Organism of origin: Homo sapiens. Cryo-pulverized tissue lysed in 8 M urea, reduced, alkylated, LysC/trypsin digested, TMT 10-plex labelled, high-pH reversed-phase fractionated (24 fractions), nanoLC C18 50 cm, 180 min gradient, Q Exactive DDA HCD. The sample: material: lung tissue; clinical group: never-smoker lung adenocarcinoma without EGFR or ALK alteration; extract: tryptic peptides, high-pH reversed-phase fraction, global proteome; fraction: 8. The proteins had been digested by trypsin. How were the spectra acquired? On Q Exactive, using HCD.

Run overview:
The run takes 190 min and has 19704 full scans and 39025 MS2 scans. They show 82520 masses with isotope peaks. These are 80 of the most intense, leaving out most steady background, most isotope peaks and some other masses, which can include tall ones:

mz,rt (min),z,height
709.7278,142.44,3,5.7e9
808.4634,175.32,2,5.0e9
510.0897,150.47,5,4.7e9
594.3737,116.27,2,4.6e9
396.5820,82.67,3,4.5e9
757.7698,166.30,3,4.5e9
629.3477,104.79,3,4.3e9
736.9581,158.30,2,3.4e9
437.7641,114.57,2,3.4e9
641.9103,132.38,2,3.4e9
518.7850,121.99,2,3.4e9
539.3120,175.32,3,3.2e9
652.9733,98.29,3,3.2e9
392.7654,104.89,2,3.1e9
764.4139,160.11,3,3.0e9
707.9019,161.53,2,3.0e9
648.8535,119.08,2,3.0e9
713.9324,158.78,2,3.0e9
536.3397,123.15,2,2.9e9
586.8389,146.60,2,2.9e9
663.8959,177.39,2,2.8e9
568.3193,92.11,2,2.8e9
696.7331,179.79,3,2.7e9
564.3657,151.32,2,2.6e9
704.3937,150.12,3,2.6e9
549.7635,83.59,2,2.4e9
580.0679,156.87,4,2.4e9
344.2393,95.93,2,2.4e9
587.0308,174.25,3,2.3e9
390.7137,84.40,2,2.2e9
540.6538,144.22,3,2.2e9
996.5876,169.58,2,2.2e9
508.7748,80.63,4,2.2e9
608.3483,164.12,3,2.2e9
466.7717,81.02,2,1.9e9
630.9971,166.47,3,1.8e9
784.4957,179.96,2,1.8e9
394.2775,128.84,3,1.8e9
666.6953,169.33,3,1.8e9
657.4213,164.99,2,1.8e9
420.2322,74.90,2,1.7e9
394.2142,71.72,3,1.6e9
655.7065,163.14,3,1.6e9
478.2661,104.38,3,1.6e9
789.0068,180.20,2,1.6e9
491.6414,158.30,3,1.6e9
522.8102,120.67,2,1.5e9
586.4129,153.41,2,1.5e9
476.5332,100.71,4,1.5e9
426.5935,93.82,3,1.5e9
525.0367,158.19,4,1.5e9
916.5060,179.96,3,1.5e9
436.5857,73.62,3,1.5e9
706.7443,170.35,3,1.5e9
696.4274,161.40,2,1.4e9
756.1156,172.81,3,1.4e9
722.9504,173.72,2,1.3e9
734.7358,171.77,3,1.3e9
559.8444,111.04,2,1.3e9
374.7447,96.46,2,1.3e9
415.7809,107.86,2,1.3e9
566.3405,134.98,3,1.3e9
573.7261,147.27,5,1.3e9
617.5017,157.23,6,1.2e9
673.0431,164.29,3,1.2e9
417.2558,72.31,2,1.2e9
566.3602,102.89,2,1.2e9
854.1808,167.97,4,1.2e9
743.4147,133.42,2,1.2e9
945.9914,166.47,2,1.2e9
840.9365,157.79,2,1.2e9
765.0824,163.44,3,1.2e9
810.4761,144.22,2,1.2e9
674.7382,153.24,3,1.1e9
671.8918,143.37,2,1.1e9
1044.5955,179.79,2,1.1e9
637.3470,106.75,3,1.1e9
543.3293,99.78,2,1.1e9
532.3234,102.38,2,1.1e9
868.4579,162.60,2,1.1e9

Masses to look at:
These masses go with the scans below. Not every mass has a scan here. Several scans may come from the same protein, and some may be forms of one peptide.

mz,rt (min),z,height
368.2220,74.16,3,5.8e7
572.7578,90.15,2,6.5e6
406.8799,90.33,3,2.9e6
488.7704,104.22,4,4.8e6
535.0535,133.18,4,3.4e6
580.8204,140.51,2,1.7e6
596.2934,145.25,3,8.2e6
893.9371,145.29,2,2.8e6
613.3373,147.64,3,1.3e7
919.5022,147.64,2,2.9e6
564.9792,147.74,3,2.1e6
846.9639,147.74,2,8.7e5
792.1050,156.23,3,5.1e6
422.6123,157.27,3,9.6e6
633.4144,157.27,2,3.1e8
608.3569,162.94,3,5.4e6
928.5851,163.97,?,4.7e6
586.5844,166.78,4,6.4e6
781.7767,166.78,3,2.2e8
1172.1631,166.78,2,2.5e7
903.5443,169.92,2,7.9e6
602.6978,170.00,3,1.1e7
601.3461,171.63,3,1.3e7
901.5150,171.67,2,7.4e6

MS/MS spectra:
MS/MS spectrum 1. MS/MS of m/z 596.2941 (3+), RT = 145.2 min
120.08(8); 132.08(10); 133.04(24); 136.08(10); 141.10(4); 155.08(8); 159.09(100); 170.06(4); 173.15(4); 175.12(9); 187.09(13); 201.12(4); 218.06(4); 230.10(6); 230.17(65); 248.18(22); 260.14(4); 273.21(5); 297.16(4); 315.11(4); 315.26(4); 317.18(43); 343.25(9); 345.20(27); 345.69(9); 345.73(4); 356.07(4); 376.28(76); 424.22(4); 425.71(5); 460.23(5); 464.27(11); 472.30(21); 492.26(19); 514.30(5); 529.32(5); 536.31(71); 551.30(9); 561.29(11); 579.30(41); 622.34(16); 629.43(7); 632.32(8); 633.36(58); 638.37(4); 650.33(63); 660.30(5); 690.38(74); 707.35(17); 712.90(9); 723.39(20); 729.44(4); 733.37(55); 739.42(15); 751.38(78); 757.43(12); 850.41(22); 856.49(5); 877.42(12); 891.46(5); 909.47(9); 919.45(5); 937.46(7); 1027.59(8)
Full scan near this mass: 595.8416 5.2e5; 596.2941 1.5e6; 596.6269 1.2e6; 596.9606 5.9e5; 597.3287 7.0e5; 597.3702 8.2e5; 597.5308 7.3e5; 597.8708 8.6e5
Peak labels: 376.28 y1 +K(+229.16), 536.31 y2 +C(+57.02), 633.36 y3 +P, 317.18 y3^2, 690.38 y4 +G, 345.69 y4^2, 850.41 y5 +C(+57.02), 425.71 y5^2, 345.20 b1 +(+229.16)-D, 492.26 b2 +F, 579.30 b3 +S, 650.33 b4 +A, 751.38 b5 +T, 937.46 b6 +W, 561.29 b3-H2O, 632.32 b4-H2O, 733.37 b5-H2O, 919.45 b6-H2O, 464.27 a2, 551.30 a3, 622.34 a4, 723.39 a5, 909.47 a6, 155.08 int(GP), 218.06 int(C(+57.02)G), 315.11 int(C(+57.02)GP), 120.08 imm F, 133.04 imm C(cam), 159.09 imm W, 230.17 whole tag
Likeliest peptide: (+229.16)-DFSATWC(+57.02)GPC(+57.02)K(+229.16)
Reliability: high, 99%
Source protein: Thioredoxin (TXN, P10599)

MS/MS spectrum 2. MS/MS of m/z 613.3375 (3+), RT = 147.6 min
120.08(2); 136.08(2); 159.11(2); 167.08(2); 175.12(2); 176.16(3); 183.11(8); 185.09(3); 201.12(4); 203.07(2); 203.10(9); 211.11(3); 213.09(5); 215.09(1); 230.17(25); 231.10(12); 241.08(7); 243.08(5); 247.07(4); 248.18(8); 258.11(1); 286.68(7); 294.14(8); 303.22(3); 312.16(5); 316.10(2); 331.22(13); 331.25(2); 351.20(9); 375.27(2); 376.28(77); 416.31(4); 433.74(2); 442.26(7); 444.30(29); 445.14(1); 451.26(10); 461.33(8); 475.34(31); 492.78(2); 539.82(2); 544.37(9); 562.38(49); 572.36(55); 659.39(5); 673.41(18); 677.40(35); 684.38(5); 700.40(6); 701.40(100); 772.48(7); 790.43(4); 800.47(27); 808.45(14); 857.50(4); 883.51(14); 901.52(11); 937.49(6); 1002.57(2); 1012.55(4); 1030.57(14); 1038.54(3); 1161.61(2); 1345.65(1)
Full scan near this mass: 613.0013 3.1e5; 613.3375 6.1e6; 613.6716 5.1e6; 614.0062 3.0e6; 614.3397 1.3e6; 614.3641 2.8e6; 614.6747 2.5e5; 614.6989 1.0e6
Peak labels: 376.28 y1 +K(+229.16), 475.34 y2 +V, 562.38 y3 +S, 677.40 y4 +D, 808.45 y5 +M, 937.49 y6 +E, 1038.54 y7 +T, 331.22 b1 +(+229.16)-T, 444.30 b2 +L, 572.36 b3 +Q, 701.40 b4 +E, 800.47 b5 +V, 901.52 b6 +T, 1030.57 b7 +E, 1161.61 b8 +M, 659.39 y4-H2O, 790.43 y5-H2O, 684.38 b4-NH3, 883.51 b6-H2O, 1012.55 b7-H2O, 1345.65 b10-H2O, 303.22 a1, 416.31 a2, 544.37 a3, 673.41 a4, 772.48 a5, 1002.57 a7, 183.11 int(VT-H2O), 201.12 int(VT), 203.07 int(DS), 203.10 int(TE-CO), 213.09 int(TE-H2O), 231.10 int(TE), 247.07 int(MD), 258.11 int(QE), 230.17 whole tag
Likeliest peptide: (+229.16)-TLQEVTEMDSVK(+229.16)
Reliability: high, 99%
Source protein: Epiplakin (EPPK1, P58107)

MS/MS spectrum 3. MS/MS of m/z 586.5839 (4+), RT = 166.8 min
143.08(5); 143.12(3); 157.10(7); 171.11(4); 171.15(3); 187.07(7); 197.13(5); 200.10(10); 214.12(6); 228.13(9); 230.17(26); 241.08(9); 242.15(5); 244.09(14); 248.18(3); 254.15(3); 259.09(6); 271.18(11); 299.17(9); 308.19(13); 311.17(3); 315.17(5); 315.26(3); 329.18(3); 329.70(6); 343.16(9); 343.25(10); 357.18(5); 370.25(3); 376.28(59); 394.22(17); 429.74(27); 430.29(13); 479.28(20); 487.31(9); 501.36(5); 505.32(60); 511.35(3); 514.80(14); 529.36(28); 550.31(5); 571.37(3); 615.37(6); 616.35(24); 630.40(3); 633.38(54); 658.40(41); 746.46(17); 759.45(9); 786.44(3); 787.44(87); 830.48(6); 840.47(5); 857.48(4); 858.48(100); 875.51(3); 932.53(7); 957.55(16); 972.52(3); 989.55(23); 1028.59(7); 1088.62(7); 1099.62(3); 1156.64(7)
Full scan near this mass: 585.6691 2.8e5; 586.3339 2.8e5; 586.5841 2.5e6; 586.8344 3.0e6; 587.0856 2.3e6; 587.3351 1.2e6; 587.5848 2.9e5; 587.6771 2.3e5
Peak labels: 376.28 y1 +K(+229.16), 505.32 y2 +E, 633.38 y3 +Q, 746.46 y4 +I, 875.51 y5 +E, 932.53 y6 +G, 989.55 y7 +G, 1088.62 y8 +V, 343.25 b1 +(+229.16)-L, 430.29 b2 +S, 529.36 b3 +V, 658.40 b4 +E, 787.44 b5 +E, 858.48 b6 +A, 957.55 b7 +V, 1028.59 b8 +A, 1099.62 b9 +A, 1156.64 b10 +G, 487.31 y2-H2O, 615.37 y3-H2O, 616.35 y3-NH3, 308.19 y3-H2O^2, 429.74 y5-NH3^2, 972.52 y7-NH3, 511.35 b3-H2O, 840.47 b6-H2O, 315.26 a1, 501.36 a3, 630.40 a4, 759.45 a5, 830.48 a6, 143.08 int(AA), 143.12 int(AV-CO), 157.10 int(GV), 171.11 int(AV), 187.07 int(GE), 200.10 int(AAG), 214.12 int(VGG), 228.13 int(AGV), 241.08 int(EE-H2O), 242.15 int(IQ), 244.09 int(GGE), 259.09 int(EE), 299.17 int(VAAG), 343.16 int(VGGE), 357.18 int(GGEI), 230.17 whole tag
Likeliest peptide: (+229.16)-LSVEEAVAAGVVGGEIQEK(+229.16)
Reliability: high, 99%
Source protein: Epiplakin (EPPK1, P58107)

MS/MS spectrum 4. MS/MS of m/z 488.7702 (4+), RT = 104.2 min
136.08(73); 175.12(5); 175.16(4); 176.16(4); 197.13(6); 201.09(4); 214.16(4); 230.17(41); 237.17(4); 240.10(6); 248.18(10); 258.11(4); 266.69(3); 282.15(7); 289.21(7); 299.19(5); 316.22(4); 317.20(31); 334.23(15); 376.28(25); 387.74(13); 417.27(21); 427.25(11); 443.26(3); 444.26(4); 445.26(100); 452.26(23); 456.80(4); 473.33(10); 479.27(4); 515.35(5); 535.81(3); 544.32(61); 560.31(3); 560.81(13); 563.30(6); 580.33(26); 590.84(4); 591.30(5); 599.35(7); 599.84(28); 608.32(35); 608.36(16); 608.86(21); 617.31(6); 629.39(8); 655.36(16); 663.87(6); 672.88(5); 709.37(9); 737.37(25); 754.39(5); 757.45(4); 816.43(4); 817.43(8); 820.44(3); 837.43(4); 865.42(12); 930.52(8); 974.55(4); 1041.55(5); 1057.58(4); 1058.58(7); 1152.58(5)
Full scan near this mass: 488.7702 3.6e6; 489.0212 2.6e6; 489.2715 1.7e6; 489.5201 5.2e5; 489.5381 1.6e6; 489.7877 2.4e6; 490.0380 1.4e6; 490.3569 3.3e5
Peak labels: 376.28 y1 +K(+229.16), 266.69 y2^2 +R, 387.74 y4^2 +QN, 452.26 y5^2 +E, 974.55 y6 +A, 544.32 y7^2 +L, 608.36 y8^2 +Q, 672.88 y9^2 +E, 317.20 b1 +(+229.16)-S, 445.26 b2 +Q, 608.32 b3 +Y, 737.37 b4 +E, 865.42 b5 +Q, 515.35 y2-NH3, 629.39 y3-NH3, 757.45 y4-NH3, 443.26 y5-H2O^2, 479.27 y6-NH3^2, 535.81 y7-NH3^2, 599.35 y8-H2O^2, 599.84 y8-NH3^2, 663.87 y9-H2O^2, 427.25 b2-H2O, 591.30 b3-NH3, 289.21 a1, 417.27 a2, 580.33 a3, 709.37 a4, 837.43 a5, 201.09 int(AE), 240.10 int(EQ-H2O), 258.11 int(EQ), 136.08 imm Y, 230.17 whole tag
Likeliest peptide: (+229.16)-SQYEQLAEQNRK(+229.16)
Reliability: high, 99%
Source protein: Keratin, type I cytoskeletal 10 (KRT10, P13645) (or a close relative), a common contaminant

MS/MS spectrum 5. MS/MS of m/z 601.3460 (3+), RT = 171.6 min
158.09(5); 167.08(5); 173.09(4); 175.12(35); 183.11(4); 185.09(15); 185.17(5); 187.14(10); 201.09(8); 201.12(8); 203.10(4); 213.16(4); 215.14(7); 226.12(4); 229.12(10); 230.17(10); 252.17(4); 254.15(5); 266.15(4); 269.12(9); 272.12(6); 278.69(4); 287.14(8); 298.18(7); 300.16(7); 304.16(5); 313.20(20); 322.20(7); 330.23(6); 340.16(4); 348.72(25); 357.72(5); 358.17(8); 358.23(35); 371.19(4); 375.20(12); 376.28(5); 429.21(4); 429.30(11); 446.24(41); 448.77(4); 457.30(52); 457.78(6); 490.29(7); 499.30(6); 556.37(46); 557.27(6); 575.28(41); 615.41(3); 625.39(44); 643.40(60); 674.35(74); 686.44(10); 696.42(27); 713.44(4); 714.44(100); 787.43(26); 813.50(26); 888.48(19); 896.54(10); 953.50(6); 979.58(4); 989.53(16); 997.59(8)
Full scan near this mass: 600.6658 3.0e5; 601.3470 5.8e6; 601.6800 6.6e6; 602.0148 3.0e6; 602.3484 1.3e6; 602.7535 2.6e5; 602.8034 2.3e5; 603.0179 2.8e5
Peak labels: 175.12 y1 +R, 304.16 y2 +E, 375.20 y3 +A, 446.24 y4 +A, 575.28 y5 +E, 674.35 y6 +V, 787.43 y7 +L, 888.48 y8 +T, 989.53 y9 +T, 358.23 b1 +(+229.16)-Q, 457.30 b2 +V, 556.37 b3 +V, 643.40 b4 +S, 714.44 b5 +A, 813.50 b6 +V, 158.09 y1-NH3, 287.14 y2-NH3, 358.17 y3-NH3, 429.21 y4-NH3, 557.27 y5-H2O, 625.39 b4-H2O, 696.42 b5-H2O, 896.54 b7-H2O, 997.59 b8-H2O, 330.23 a1, 429.30 a2, 615.41 a4, 686.44 a5, 173.09 int(EA-CO), 183.11 int(VT-H2O), 185.09 int(TT-H2O), 185.17 int(LV-CO), 187.14 int(TL-CO), 201.09 int(EA), 201.12 int(VT), 203.10 int(TT), 213.16 int(LV), 215.14 int(TL), 229.12 int(VE), 272.12 int(EAA), 300.16 int(VEA), 371.19 int(VEAA), 230.17 whole tag
Likeliest peptide: (+229.16)-QVVSAVTTLVEAAER
Reliability: high, 99%
Source protein: Epiplakin (EPPK1, P58107)

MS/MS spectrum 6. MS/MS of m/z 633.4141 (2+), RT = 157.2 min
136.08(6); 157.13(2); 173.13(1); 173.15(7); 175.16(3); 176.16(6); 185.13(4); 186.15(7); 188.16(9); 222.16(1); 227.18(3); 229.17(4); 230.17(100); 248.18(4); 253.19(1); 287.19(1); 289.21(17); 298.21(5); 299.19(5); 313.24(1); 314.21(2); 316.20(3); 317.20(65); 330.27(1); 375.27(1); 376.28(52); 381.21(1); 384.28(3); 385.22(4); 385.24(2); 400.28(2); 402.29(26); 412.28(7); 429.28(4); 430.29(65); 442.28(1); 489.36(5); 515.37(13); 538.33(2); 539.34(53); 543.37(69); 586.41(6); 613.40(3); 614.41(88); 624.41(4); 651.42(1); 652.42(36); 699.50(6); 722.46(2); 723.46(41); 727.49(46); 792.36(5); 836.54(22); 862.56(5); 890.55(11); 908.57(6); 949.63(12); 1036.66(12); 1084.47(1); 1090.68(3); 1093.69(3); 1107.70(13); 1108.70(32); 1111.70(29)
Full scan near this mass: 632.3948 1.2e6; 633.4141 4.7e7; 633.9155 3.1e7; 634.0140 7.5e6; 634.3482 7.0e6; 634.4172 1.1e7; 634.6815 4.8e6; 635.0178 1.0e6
Peak labels: 376.28 y1 +K(+229.16), 539.34 y2 +Y, 652.42 y3 +L, 723.46 y4 +A, 836.54 y5 +L, 949.63 y6 +L, 317.20 b1 +(+229.16)-S, 430.29 b2 +L, 543.37 b3 +L, 614.41 b4 +A, 727.49 b5 +L, 890.55 b6 +Y, 412.28 b2-H2O, 289.21 a1, 402.29 a2, 515.37 a3, 586.41 a4, 699.50 a5, 862.56 a6, 624.41 p-H2O^2, 157.13 int(LA-CO), 185.13 int(LA), 227.18 int(LL), 298.21 int(LLA), 136.08 imm Y, 230.17 whole tag
Likeliest peptide: (+229.16)-SLLALYK(+229.16)
Reliability: high, 99%
Source protein: Small ribosomal subunit protein uS12 (RPS23, P62266)

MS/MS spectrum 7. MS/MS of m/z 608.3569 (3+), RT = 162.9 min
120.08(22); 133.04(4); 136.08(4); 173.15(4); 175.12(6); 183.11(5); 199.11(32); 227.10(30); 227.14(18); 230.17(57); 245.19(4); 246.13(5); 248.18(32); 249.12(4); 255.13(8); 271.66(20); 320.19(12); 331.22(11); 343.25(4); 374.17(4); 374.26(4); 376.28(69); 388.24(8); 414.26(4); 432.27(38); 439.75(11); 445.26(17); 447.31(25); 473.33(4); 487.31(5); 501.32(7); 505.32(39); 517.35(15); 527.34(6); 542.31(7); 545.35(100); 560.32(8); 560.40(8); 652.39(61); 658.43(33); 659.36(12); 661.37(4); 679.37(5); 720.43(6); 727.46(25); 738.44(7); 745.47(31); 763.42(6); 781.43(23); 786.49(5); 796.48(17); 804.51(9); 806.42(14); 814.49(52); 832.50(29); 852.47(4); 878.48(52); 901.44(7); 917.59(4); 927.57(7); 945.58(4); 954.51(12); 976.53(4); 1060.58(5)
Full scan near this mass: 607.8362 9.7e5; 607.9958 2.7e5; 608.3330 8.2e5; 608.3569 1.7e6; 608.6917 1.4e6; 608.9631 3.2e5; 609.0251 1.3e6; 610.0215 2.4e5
Peak labels: 376.28 y1 +K(+229.16), 505.32 y2 +E, 652.39 y3 +F, 781.43 y4 +E, 878.48 y5 +P, 439.75 y5^2, 331.22 b1 +(+229.16)-T, 432.27 b2 +T, 545.35 b3 +I, 658.43 b4 +I, 745.47 b5 +S, 832.50 b6 +S, 945.58 b7 +L, 487.31 y2-H2O, 763.42 y4-H2O, 1060.58 y7-H2O, 414.26 b2-H2O, 527.34 b3-H2O, 727.46 b5-H2O, 814.49 b6-H2O, 927.57 b7-H2O, 517.35 a3, 804.51 a6, 917.59 a7, 199.11 int(PE-CO), 227.10 int(PE), 374.17 int(PEF), 120.08 imm F, 230.17 whole tag
Likeliest peptide: (+229.16)-TTIISSLPEFEK(+229.16)
Reliability: high, 99%
Source protein: Transmembrane protein 131 (TMEM131, Q92545)

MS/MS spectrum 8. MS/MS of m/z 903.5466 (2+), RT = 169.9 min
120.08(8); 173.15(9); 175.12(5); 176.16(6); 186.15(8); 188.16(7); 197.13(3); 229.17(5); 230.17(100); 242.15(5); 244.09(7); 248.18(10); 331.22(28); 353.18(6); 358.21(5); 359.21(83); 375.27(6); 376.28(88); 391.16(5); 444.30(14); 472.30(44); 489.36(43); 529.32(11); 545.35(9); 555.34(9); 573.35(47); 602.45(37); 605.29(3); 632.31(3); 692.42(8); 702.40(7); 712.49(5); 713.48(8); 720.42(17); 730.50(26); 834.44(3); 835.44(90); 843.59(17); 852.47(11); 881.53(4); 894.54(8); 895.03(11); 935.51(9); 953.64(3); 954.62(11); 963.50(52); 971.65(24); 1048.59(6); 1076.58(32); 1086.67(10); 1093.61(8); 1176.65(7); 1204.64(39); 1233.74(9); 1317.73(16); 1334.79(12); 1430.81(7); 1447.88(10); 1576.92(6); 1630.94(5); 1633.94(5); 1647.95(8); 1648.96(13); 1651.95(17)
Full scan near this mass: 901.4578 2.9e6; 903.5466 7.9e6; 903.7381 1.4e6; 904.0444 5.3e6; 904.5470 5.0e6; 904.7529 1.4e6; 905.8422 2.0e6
Peak labels: 376.28 y1 +K(+229.16), 489.36 y2 +L, 602.45 y3 +L, 730.50 y4 +Q, 843.59 y5 +L, 971.65 y6 +Q, 1086.67 y7 +D, 1233.74 y8 +F, 1334.79 y9 +T, 1447.88 y10 +L, 359.21 b1 +(+229.16)-E, 472.30 b2 +L, 573.35 b3 +T, 720.42 b4 +F, 835.44 b5 +D, 963.50 b6 +Q, 1076.58 b7 +L, 1204.64 b8 +Q, 1317.73 b9 +L, 1430.81 b10 +L, 712.49 y4-H2O, 713.48 y4-NH3, 954.62 y6-NH3, 555.34 b3-H2O, 702.40 b4-H2O, 331.22 a1, 444.30 a2, 545.35 a3, 692.42 a4, 935.51 a6, 1048.59 a7, 1176.65 a8, 894.54 p-H2O^2, 895.03 p-NH3^2, 242.15 int(QL), 244.09 int(DQ), 391.16 int(FDQ), 120.08 imm F, 230.17 whole tag
Likeliest peptide: (+229.16)-ELTFDQLQLLK(+229.16)
Reliability: high, 99%
Source protein: Glycerophosphocholine phosphodiesterase GPCPD1 (GPCPD1, Q9NPB8)

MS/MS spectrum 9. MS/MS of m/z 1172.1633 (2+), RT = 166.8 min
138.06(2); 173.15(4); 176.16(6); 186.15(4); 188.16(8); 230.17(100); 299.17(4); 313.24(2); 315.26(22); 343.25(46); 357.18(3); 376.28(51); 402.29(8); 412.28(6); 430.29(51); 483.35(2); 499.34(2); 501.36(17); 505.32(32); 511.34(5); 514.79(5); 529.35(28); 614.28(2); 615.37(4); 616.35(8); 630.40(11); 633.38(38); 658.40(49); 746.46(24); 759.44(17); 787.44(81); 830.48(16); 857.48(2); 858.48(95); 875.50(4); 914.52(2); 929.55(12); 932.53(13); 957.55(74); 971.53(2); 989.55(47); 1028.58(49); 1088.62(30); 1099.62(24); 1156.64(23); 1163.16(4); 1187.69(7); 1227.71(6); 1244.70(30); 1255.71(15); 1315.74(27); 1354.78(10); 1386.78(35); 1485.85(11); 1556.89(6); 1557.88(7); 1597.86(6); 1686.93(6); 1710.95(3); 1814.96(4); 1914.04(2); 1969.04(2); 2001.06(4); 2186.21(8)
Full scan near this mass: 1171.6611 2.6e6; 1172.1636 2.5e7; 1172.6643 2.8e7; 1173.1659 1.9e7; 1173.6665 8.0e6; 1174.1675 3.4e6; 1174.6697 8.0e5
Same neutral mass as scan 3, in a different charge state and at about the same time. The peaks in common include scan 3's y1, y2, y3, y4, y5, y6, y7 and y8.
Peak labels: 376.28 y1 +K(+229.16), 505.32 y2 +E, 633.38 y3 +Q, 746.46 y4 +I, 875.50 y5 +E, 932.53 y6 +G, 989.55 y7 +G, 1088.62 y8 +V, 1187.69 y9 +V, 1244.70 y10 +G, 1315.74 y11 +A, 1386.78 y12 +A, 1485.85 y13 +V, 1556.89 y14 +A, 1814.96 y16 +EE, 1914.04 y17 +V, 2001.06 y18 +S, 343.25 b1 +(+229.16)-L, 430.29 b2 +S, 529.35 b3 +V, 658.40 b4 +E, 787.44 b5 +E, 858.48 b6 +A, 957.55 b7 +V, 1028.58 b8 +A, 1099.62 b9 +A, 1156.64 b10 +G, 1255.71 b11 +V, 1354.78 b12 +V, 1597.86 b15 +GGE, 1710.95 b16 +I, 615.37 y3-H2O, 616.35 y3-NH3, 914.52 y6-H2O, 971.53 y7-H2O, 412.28 b2-H2O, 511.34 b3-H2O, 315.26 a1, 402.29 a2, 501.36 a3, 630.40 a4, 759.44 a5, 830.48 a6, 929.55 a7, 1227.71 a11, 1163.16 p-H2O^2, 299.17 int(VAAG), 357.18 int(GGEI), 230.17 whole tag, 1557.88 y14 M+1
Likeliest peptide: (+229.16)-LSVEEAVAAGVVGGEIQEK(+229.16)
Reliability: high, 99%
Source protein: Epiplakin (EPPK1, P58107)

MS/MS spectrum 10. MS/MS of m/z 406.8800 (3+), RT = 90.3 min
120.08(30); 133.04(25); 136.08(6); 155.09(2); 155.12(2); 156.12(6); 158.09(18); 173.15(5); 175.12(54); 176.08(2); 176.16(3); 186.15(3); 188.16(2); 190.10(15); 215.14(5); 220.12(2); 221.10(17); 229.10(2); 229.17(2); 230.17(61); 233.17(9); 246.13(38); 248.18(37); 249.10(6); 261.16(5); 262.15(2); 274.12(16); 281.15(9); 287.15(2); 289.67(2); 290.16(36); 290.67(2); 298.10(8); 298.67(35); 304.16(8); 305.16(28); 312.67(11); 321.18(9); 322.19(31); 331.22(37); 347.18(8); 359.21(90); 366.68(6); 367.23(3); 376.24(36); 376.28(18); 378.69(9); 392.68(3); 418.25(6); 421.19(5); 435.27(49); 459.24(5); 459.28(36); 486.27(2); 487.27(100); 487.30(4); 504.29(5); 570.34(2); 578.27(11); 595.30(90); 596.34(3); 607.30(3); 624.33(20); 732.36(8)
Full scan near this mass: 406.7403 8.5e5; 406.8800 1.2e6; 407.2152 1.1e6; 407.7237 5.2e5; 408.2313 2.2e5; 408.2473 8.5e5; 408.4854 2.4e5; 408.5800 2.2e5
Peak labels: 175.12 y1 +R, 322.19 y2 +F, 435.27 y3 +L, 595.30 y4 +C(+57.02), 732.36 y5 +H, 366.68 y5^2, 359.21 b1 +(+229.16)-E, 487.27 b2 +Q, 624.33 b3 +H, 312.67 b3^2, 392.68 b4^2 +C(+57.02), 158.09 y1-NH3, 305.16 y2-NH3, 418.25 y3-NH3, 578.27 y4-NH3, 607.30 b3-NH3, 304.16 b3-NH3^2, 331.22 a1, 459.28 a2, 233.17 int(LF-CO), 246.13 int(C(+57.02)L-CO), 261.16 int(LF), 274.12 int(C(+57.02)L), 298.10 int(HC(+57.02)), 421.19 int(C(+57.02)LF), 120.08 imm F, 133.04 imm C(cam), 230.17 whole tag
Likeliest peptide: (+229.16)-EQHC(+57.02)LFR
Reliability: high, 99%
Source protein: Kinesin-like protein KIF1C (KIF1C, O43896)

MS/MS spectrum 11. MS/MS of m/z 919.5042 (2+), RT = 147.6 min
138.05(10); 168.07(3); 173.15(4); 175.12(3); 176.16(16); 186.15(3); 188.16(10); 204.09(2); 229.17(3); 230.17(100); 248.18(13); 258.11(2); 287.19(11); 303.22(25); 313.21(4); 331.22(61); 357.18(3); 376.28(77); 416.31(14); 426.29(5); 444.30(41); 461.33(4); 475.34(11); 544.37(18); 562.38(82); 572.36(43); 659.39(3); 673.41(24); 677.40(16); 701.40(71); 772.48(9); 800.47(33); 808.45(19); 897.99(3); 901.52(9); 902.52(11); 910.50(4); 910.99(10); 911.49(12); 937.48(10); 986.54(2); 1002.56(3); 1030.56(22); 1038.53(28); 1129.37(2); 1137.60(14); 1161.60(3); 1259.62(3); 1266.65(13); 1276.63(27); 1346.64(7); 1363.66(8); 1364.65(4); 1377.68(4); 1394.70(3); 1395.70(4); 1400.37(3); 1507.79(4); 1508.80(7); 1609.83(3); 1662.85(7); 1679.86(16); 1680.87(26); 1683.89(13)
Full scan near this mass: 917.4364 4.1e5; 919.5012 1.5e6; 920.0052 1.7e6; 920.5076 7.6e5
Same neutral mass as scan 2, at another charge and at about the same time. Recurring here: that scan's b8, y1, y2, y3, y4, y5, y6 and y7.
Peak labels: 376.28 y1 +K(+229.16), 475.34 y2 +V, 562.38 y3 +S, 677.40 y4 +D, 808.45 y5 +M, 937.48 y6 +E, 1038.53 y7 +T, 1137.60 y8 +V, 1266.65 y9 +E, 1394.70 y10 +Q, 1507.79 y11 +L, 331.22 b1 +(+229.16)-T, 444.30 b2 +L, 572.36 b3 +Q, 701.40 b4 +E, 800.47 b5 +V, 901.52 b6 +T, 1030.56 b7 +E, 1161.60 b8 +M, 1276.63 b9 +D, 1363.66 b10 +S, 659.39 y4-H2O, 1377.68 y10-NH3, 426.29 b2-H2O, 1346.64 b10-NH3, 303.22 a1, 416.31 a2, 544.37 a3, 673.41 a4, 772.48 a5, 1002.56 a7, 910.50 p-H2O^2, 910.99 p-NH3^2, 258.11 int(QE), 357.18 int(QEV), 230.17 whole tag, 911.49 p-NH3^2 M+1, 1395.70 y10 M+1, 1508.80 y11 M+1
Likeliest peptide: (+229.16)-TLQEVTEMDSVK(+229.16)
Reliability: high, 99%
Source protein: Epiplakin (EPPK1, P58107)

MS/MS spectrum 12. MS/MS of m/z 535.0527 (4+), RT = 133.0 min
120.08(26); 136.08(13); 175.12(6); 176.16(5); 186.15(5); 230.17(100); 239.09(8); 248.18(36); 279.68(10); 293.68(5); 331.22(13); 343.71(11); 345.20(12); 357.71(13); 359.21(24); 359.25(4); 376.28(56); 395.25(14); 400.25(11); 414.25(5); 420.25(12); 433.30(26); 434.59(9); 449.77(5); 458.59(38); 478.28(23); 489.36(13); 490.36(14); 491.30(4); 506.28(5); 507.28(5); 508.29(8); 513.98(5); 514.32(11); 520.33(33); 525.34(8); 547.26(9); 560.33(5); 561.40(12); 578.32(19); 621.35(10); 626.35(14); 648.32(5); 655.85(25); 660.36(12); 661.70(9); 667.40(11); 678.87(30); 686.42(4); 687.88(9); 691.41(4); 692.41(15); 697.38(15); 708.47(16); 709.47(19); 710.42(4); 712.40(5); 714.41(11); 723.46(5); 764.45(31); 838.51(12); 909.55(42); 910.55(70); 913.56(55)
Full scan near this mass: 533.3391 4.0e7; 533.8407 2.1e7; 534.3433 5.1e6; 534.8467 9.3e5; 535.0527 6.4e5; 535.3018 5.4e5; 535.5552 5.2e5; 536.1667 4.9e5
Peak labels: 376.28 y1 +K(+229.16), 433.30 y2 +G, 520.33 y3 +S, 667.40 y4 +F, 764.45 y5 +P, 655.85 y10^2, 712.40 y11^2 +I, 293.68 b3^2 +(+229.16)-RAE, 714.41 b5 +GA, 357.71 b5^2, 414.25 b6^2 +I, 449.77 b7^2 +A, 478.28 b8^2 +G, 420.25 b10^3 +FR, 458.59 b11^3 +D, 359.25 y1-NH3, 626.35 b4-NH3, 697.38 b5-NH3, 621.35 b10-NH3^2, 678.87 b11-NH3^2, 686.42 a5, 120.08 imm F, 230.17 whole tag
Likeliest peptide: (+229.16)-RAEGAIAGFRDPFSGK(+229.16)
Reliability: high, 99%
Source protein: Epiplakin (EPPK1, P58107)

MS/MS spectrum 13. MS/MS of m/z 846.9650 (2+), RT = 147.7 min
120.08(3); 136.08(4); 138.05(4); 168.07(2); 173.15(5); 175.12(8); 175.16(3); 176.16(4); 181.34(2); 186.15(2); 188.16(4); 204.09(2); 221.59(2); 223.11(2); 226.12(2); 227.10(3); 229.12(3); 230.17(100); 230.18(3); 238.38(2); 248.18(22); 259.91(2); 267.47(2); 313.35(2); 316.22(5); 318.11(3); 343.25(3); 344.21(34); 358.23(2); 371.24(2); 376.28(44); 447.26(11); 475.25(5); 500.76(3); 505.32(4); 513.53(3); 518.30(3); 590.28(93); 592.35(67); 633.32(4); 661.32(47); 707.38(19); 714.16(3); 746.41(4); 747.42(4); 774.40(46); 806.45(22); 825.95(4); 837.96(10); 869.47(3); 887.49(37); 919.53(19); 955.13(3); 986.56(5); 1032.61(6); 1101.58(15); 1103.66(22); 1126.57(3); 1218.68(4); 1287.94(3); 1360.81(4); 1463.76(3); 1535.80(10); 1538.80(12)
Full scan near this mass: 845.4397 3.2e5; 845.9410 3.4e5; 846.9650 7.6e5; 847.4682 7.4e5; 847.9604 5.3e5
Peak labels: 376.28 y1 +K(+229.16), 505.32 y2 +E, 592.35 y3 +S, 707.38 y4 +D, 806.45 y5 +V, 919.53 y6 +I, 1032.61 y7 +I, 1103.66 y8 +A, 1218.68 y9 +D, 344.21 b1 +(+229.16)-N, 475.25 b2 +M, 590.28 b3 +D, 661.32 b4 +A, 774.40 b5 +I, 887.49 b6 +I, 986.56 b7 +V, 1101.58 b8 +D, 869.47 b6-H2O, 316.22 a1, 447.26 a2, 633.32 a4, 746.41 a5, 837.96 p-H2O^2, 318.11 int(MDA), 230.17 whole tag
Likeliest peptide: (+229.16)-NMDAIIVDSEK(+229.16)
Reliability: high, 99%
Source protein: Structural maintenance of chromosomes protein 1A (SMC1A, Q14683)

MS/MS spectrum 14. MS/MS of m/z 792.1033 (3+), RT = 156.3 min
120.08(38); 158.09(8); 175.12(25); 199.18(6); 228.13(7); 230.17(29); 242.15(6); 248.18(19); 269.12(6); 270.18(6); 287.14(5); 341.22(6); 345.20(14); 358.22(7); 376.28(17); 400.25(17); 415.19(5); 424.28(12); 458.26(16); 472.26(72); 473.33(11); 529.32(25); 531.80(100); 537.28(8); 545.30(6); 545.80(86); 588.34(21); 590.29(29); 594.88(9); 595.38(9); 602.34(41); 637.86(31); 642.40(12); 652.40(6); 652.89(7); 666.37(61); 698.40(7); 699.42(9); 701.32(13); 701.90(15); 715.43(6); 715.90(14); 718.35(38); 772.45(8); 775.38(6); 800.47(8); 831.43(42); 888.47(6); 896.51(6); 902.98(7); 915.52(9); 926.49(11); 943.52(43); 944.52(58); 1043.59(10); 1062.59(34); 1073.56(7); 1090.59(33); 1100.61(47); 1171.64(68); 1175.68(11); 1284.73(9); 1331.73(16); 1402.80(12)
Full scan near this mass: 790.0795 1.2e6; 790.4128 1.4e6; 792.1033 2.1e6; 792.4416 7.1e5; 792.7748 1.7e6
Peak labels: 175.12 y1 +R, 590.29 y5, 718.35 y6 +Q, 831.43 y7 +I, 944.52 y8 +L, 1043.59 y9 +V, 1100.61 y10 +G, 1171.64 y11 +A, 1284.73 y12 +I, 715.43 b4, 358.22 b4^2, 772.45 b5 +G, 943.52 b7 +GN, 472.26 b7^2, 1090.59 b8 +F, 545.80 b8^2, 602.34 b9^2 +I, 637.86 b10^2 +A, 1331.73 b11 +G, 666.37 b11^2, 715.90 b12^2 +V, 158.09 y1-NH3, 287.14 y2-NH3, 415.19 y3-NH3, 701.32 y6-NH3, 698.40 b4-NH3, 926.49 b7-NH3, 1073.56 b8-NH3, 537.28 b8-NH3^2, 915.52 a7, 1062.59 a8, 228.13 int(AGV), 242.15 int(IQ), 270.18 int(GVL), 341.22 int(IAGV), 120.08 imm F, 230.17 whole tag
Likeliest peptide: (+229.16)-RSLEGGNFIAGVLIQGTQER
Reliability: high, 99%
Source protein: Epiplakin (EPPK1, P58107)

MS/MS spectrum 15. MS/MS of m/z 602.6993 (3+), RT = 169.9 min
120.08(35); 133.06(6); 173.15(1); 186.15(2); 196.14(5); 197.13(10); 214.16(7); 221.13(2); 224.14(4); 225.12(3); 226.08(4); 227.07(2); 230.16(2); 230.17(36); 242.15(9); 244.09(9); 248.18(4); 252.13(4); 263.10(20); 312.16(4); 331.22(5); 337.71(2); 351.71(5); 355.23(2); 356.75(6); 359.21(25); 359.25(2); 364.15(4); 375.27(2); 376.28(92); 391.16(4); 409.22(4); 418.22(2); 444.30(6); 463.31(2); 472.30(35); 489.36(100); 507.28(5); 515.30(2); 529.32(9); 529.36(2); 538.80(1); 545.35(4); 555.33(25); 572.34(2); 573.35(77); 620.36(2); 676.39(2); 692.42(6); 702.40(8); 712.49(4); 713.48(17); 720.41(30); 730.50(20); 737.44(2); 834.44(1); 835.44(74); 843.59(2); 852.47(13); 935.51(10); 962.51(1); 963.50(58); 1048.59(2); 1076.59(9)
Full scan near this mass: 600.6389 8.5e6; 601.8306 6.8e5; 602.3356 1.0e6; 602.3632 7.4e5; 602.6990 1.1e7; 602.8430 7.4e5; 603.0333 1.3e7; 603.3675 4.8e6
The same neutral mass as scan 8, at another charge and at about the same time. Recurring here: that scan's b4, b5, b6, b7, y1, y2, y4 and y5.
Peak labels: 376.28 y1 +K(+229.16), 489.36 y2 +L, 730.50 y4 +QL, 843.59 y5 +L, 359.21 b1 +(+229.16)-E, 472.30 b2 +L, 573.35 b3 +T, 720.41 b4 +F, 835.44 b5 +D, 963.50 b6 +Q, 1076.59 b7 +L, 359.25 y1-NH3, 712.49 y4-H2O, 713.48 y4-NH3, 555.33 b3-H2O, 702.40 b4-H2O, 331.22 a1, 444.30 a2, 545.35 a3, 692.42 a4, 935.51 a6, 1048.59 a7, 214.16 int(QL-CO), 242.15 int(QL), 244.09 int(DQ), 263.10 int(FD), 355.23 int(LQL), 364.15 int(TFD), 391.16 int(FDQ), 120.08 imm F, 230.17 whole tag
Likeliest peptide: (+229.16)-ELTFDQLQLLK(+229.16)
Reliability: high, 99%
Source protein: Glycerophosphocholine phosphodiesterase GPCPD1 (GPCPD1, Q9NPB8)

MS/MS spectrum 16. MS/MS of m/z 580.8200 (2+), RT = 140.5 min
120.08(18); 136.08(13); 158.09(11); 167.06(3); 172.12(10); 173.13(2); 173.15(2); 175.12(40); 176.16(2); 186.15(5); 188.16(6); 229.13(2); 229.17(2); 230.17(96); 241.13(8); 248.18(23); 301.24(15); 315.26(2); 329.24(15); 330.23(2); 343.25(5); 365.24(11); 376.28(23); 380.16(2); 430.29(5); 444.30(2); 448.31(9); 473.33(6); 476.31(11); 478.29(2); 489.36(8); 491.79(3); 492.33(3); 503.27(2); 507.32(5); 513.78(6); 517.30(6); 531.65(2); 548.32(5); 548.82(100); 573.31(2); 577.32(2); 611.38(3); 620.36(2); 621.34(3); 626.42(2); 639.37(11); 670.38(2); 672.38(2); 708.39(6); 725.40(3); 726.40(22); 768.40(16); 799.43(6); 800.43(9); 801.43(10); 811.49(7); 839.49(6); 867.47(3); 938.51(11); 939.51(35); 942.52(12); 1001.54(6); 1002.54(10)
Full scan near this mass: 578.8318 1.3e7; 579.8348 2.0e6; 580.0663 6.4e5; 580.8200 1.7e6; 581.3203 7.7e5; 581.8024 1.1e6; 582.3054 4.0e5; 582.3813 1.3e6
Peak labels: 175.12 y1 +R, 329.24 b1 +(+229.16)-V, 476.31 b2 +F, 639.37 b3 +Y, 726.40 b4 +S, 839.49 b5 +L, 158.09 y1-NH3, 621.34 y5-CH4SO, 768.40 y6-CH4SO, 708.39 b4-H2O, 301.24 a1, 448.31 a2, 611.38 a3, 811.49 a5, 548.82 p-CH4SO^2, 120.08 imm F, 136.08 imm Y, 230.17 whole tag
Likeliest peptide: (+229.16)-VFYSLM(+15.99)R
Reliability: high, 98%
Source protein: Epoxide hydrolase 1 (EPHX1, P07099)

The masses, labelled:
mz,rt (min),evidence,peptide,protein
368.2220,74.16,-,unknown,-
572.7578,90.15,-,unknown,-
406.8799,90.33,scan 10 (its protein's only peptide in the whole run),(+229.16)-EQHC(+57.02)LFR,KIF1C (rests on one peptide)
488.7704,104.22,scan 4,(+229.16)-SQYEQLAEQNRK(+229.16),"KRT10 (or a close relative), a contaminant"
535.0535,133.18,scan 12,(+229.16)-RAEGAIAGFRDPFSGK(+229.16),EPPK1
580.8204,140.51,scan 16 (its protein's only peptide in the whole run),(+229.16)-VFYSLM(+15.99)R,EPHX1 (rests on one peptide)
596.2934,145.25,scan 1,(+229.16)-DFSATWC(+57.02)GPC(+57.02)K(+229.16),TXN
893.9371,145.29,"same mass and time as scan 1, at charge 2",(+229.16)-DFSATWC(+57.02)GPC(+57.02)K(+229.16),TXN
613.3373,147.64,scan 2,(+229.16)-TLQEVTEMDSVK(+229.16),EPPK1
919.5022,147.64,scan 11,(+229.16)-TLQEVTEMDSVK(+229.16),EPPK1
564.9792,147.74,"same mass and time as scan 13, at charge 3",(+229.16)-NMDAIIVDSEK(+229.16),SMC1A
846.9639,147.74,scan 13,(+229.16)-NMDAIIVDSEK(+229.16),SMC1A
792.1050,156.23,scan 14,(+229.16)-RSLEGGNFIAGVLIQGTQER,EPPK1
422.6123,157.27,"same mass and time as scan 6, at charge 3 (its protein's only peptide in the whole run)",(+229.16)-SLLALYK(+229.16),RPS23 (rests on one peptide)
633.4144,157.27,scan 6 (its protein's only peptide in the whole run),(+229.16)-SLLALYK(+229.16),RPS23 (rests on one peptide)
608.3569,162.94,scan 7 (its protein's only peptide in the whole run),(+229.16)-TTIISSLPEFEK(+229.16),TMEM131 (rests on one peptide)
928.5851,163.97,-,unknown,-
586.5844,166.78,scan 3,(+229.16)-LSVEEAVAAGVVGGEIQEK(+229.16),EPPK1
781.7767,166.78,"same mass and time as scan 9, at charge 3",(+229.16)-LSVEEAVAAGVVGGEIQEK(+229.16),EPPK1
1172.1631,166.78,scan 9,(+229.16)-LSVEEAVAAGVVGGEIQEK(+229.16),EPPK1
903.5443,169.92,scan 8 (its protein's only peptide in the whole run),(+229.16)-ELTFDQLQLLK(+229.16),GPCPD1 (rests on one peptide)
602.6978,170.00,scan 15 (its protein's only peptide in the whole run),(+229.16)-ELTFDQLQLLK(+229.16),GPCPD1 (rests on one peptide)
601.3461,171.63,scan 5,(+229.16)-QVVSAVTTLVEAAER,EPPK1
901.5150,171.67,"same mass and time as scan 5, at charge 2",(+229.16)-QVVSAVTTLVEAAER,EPPK1

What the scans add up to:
- Scans 2, 3, 5, 9, 11, 12 and 14: 5 peptides of Epiplakin (EPPK1, P58107). These scans cover residues 1003-1018, 1500-1514, 1565-1584, 2281-2299 and 2742-2753 of its 5088 residues.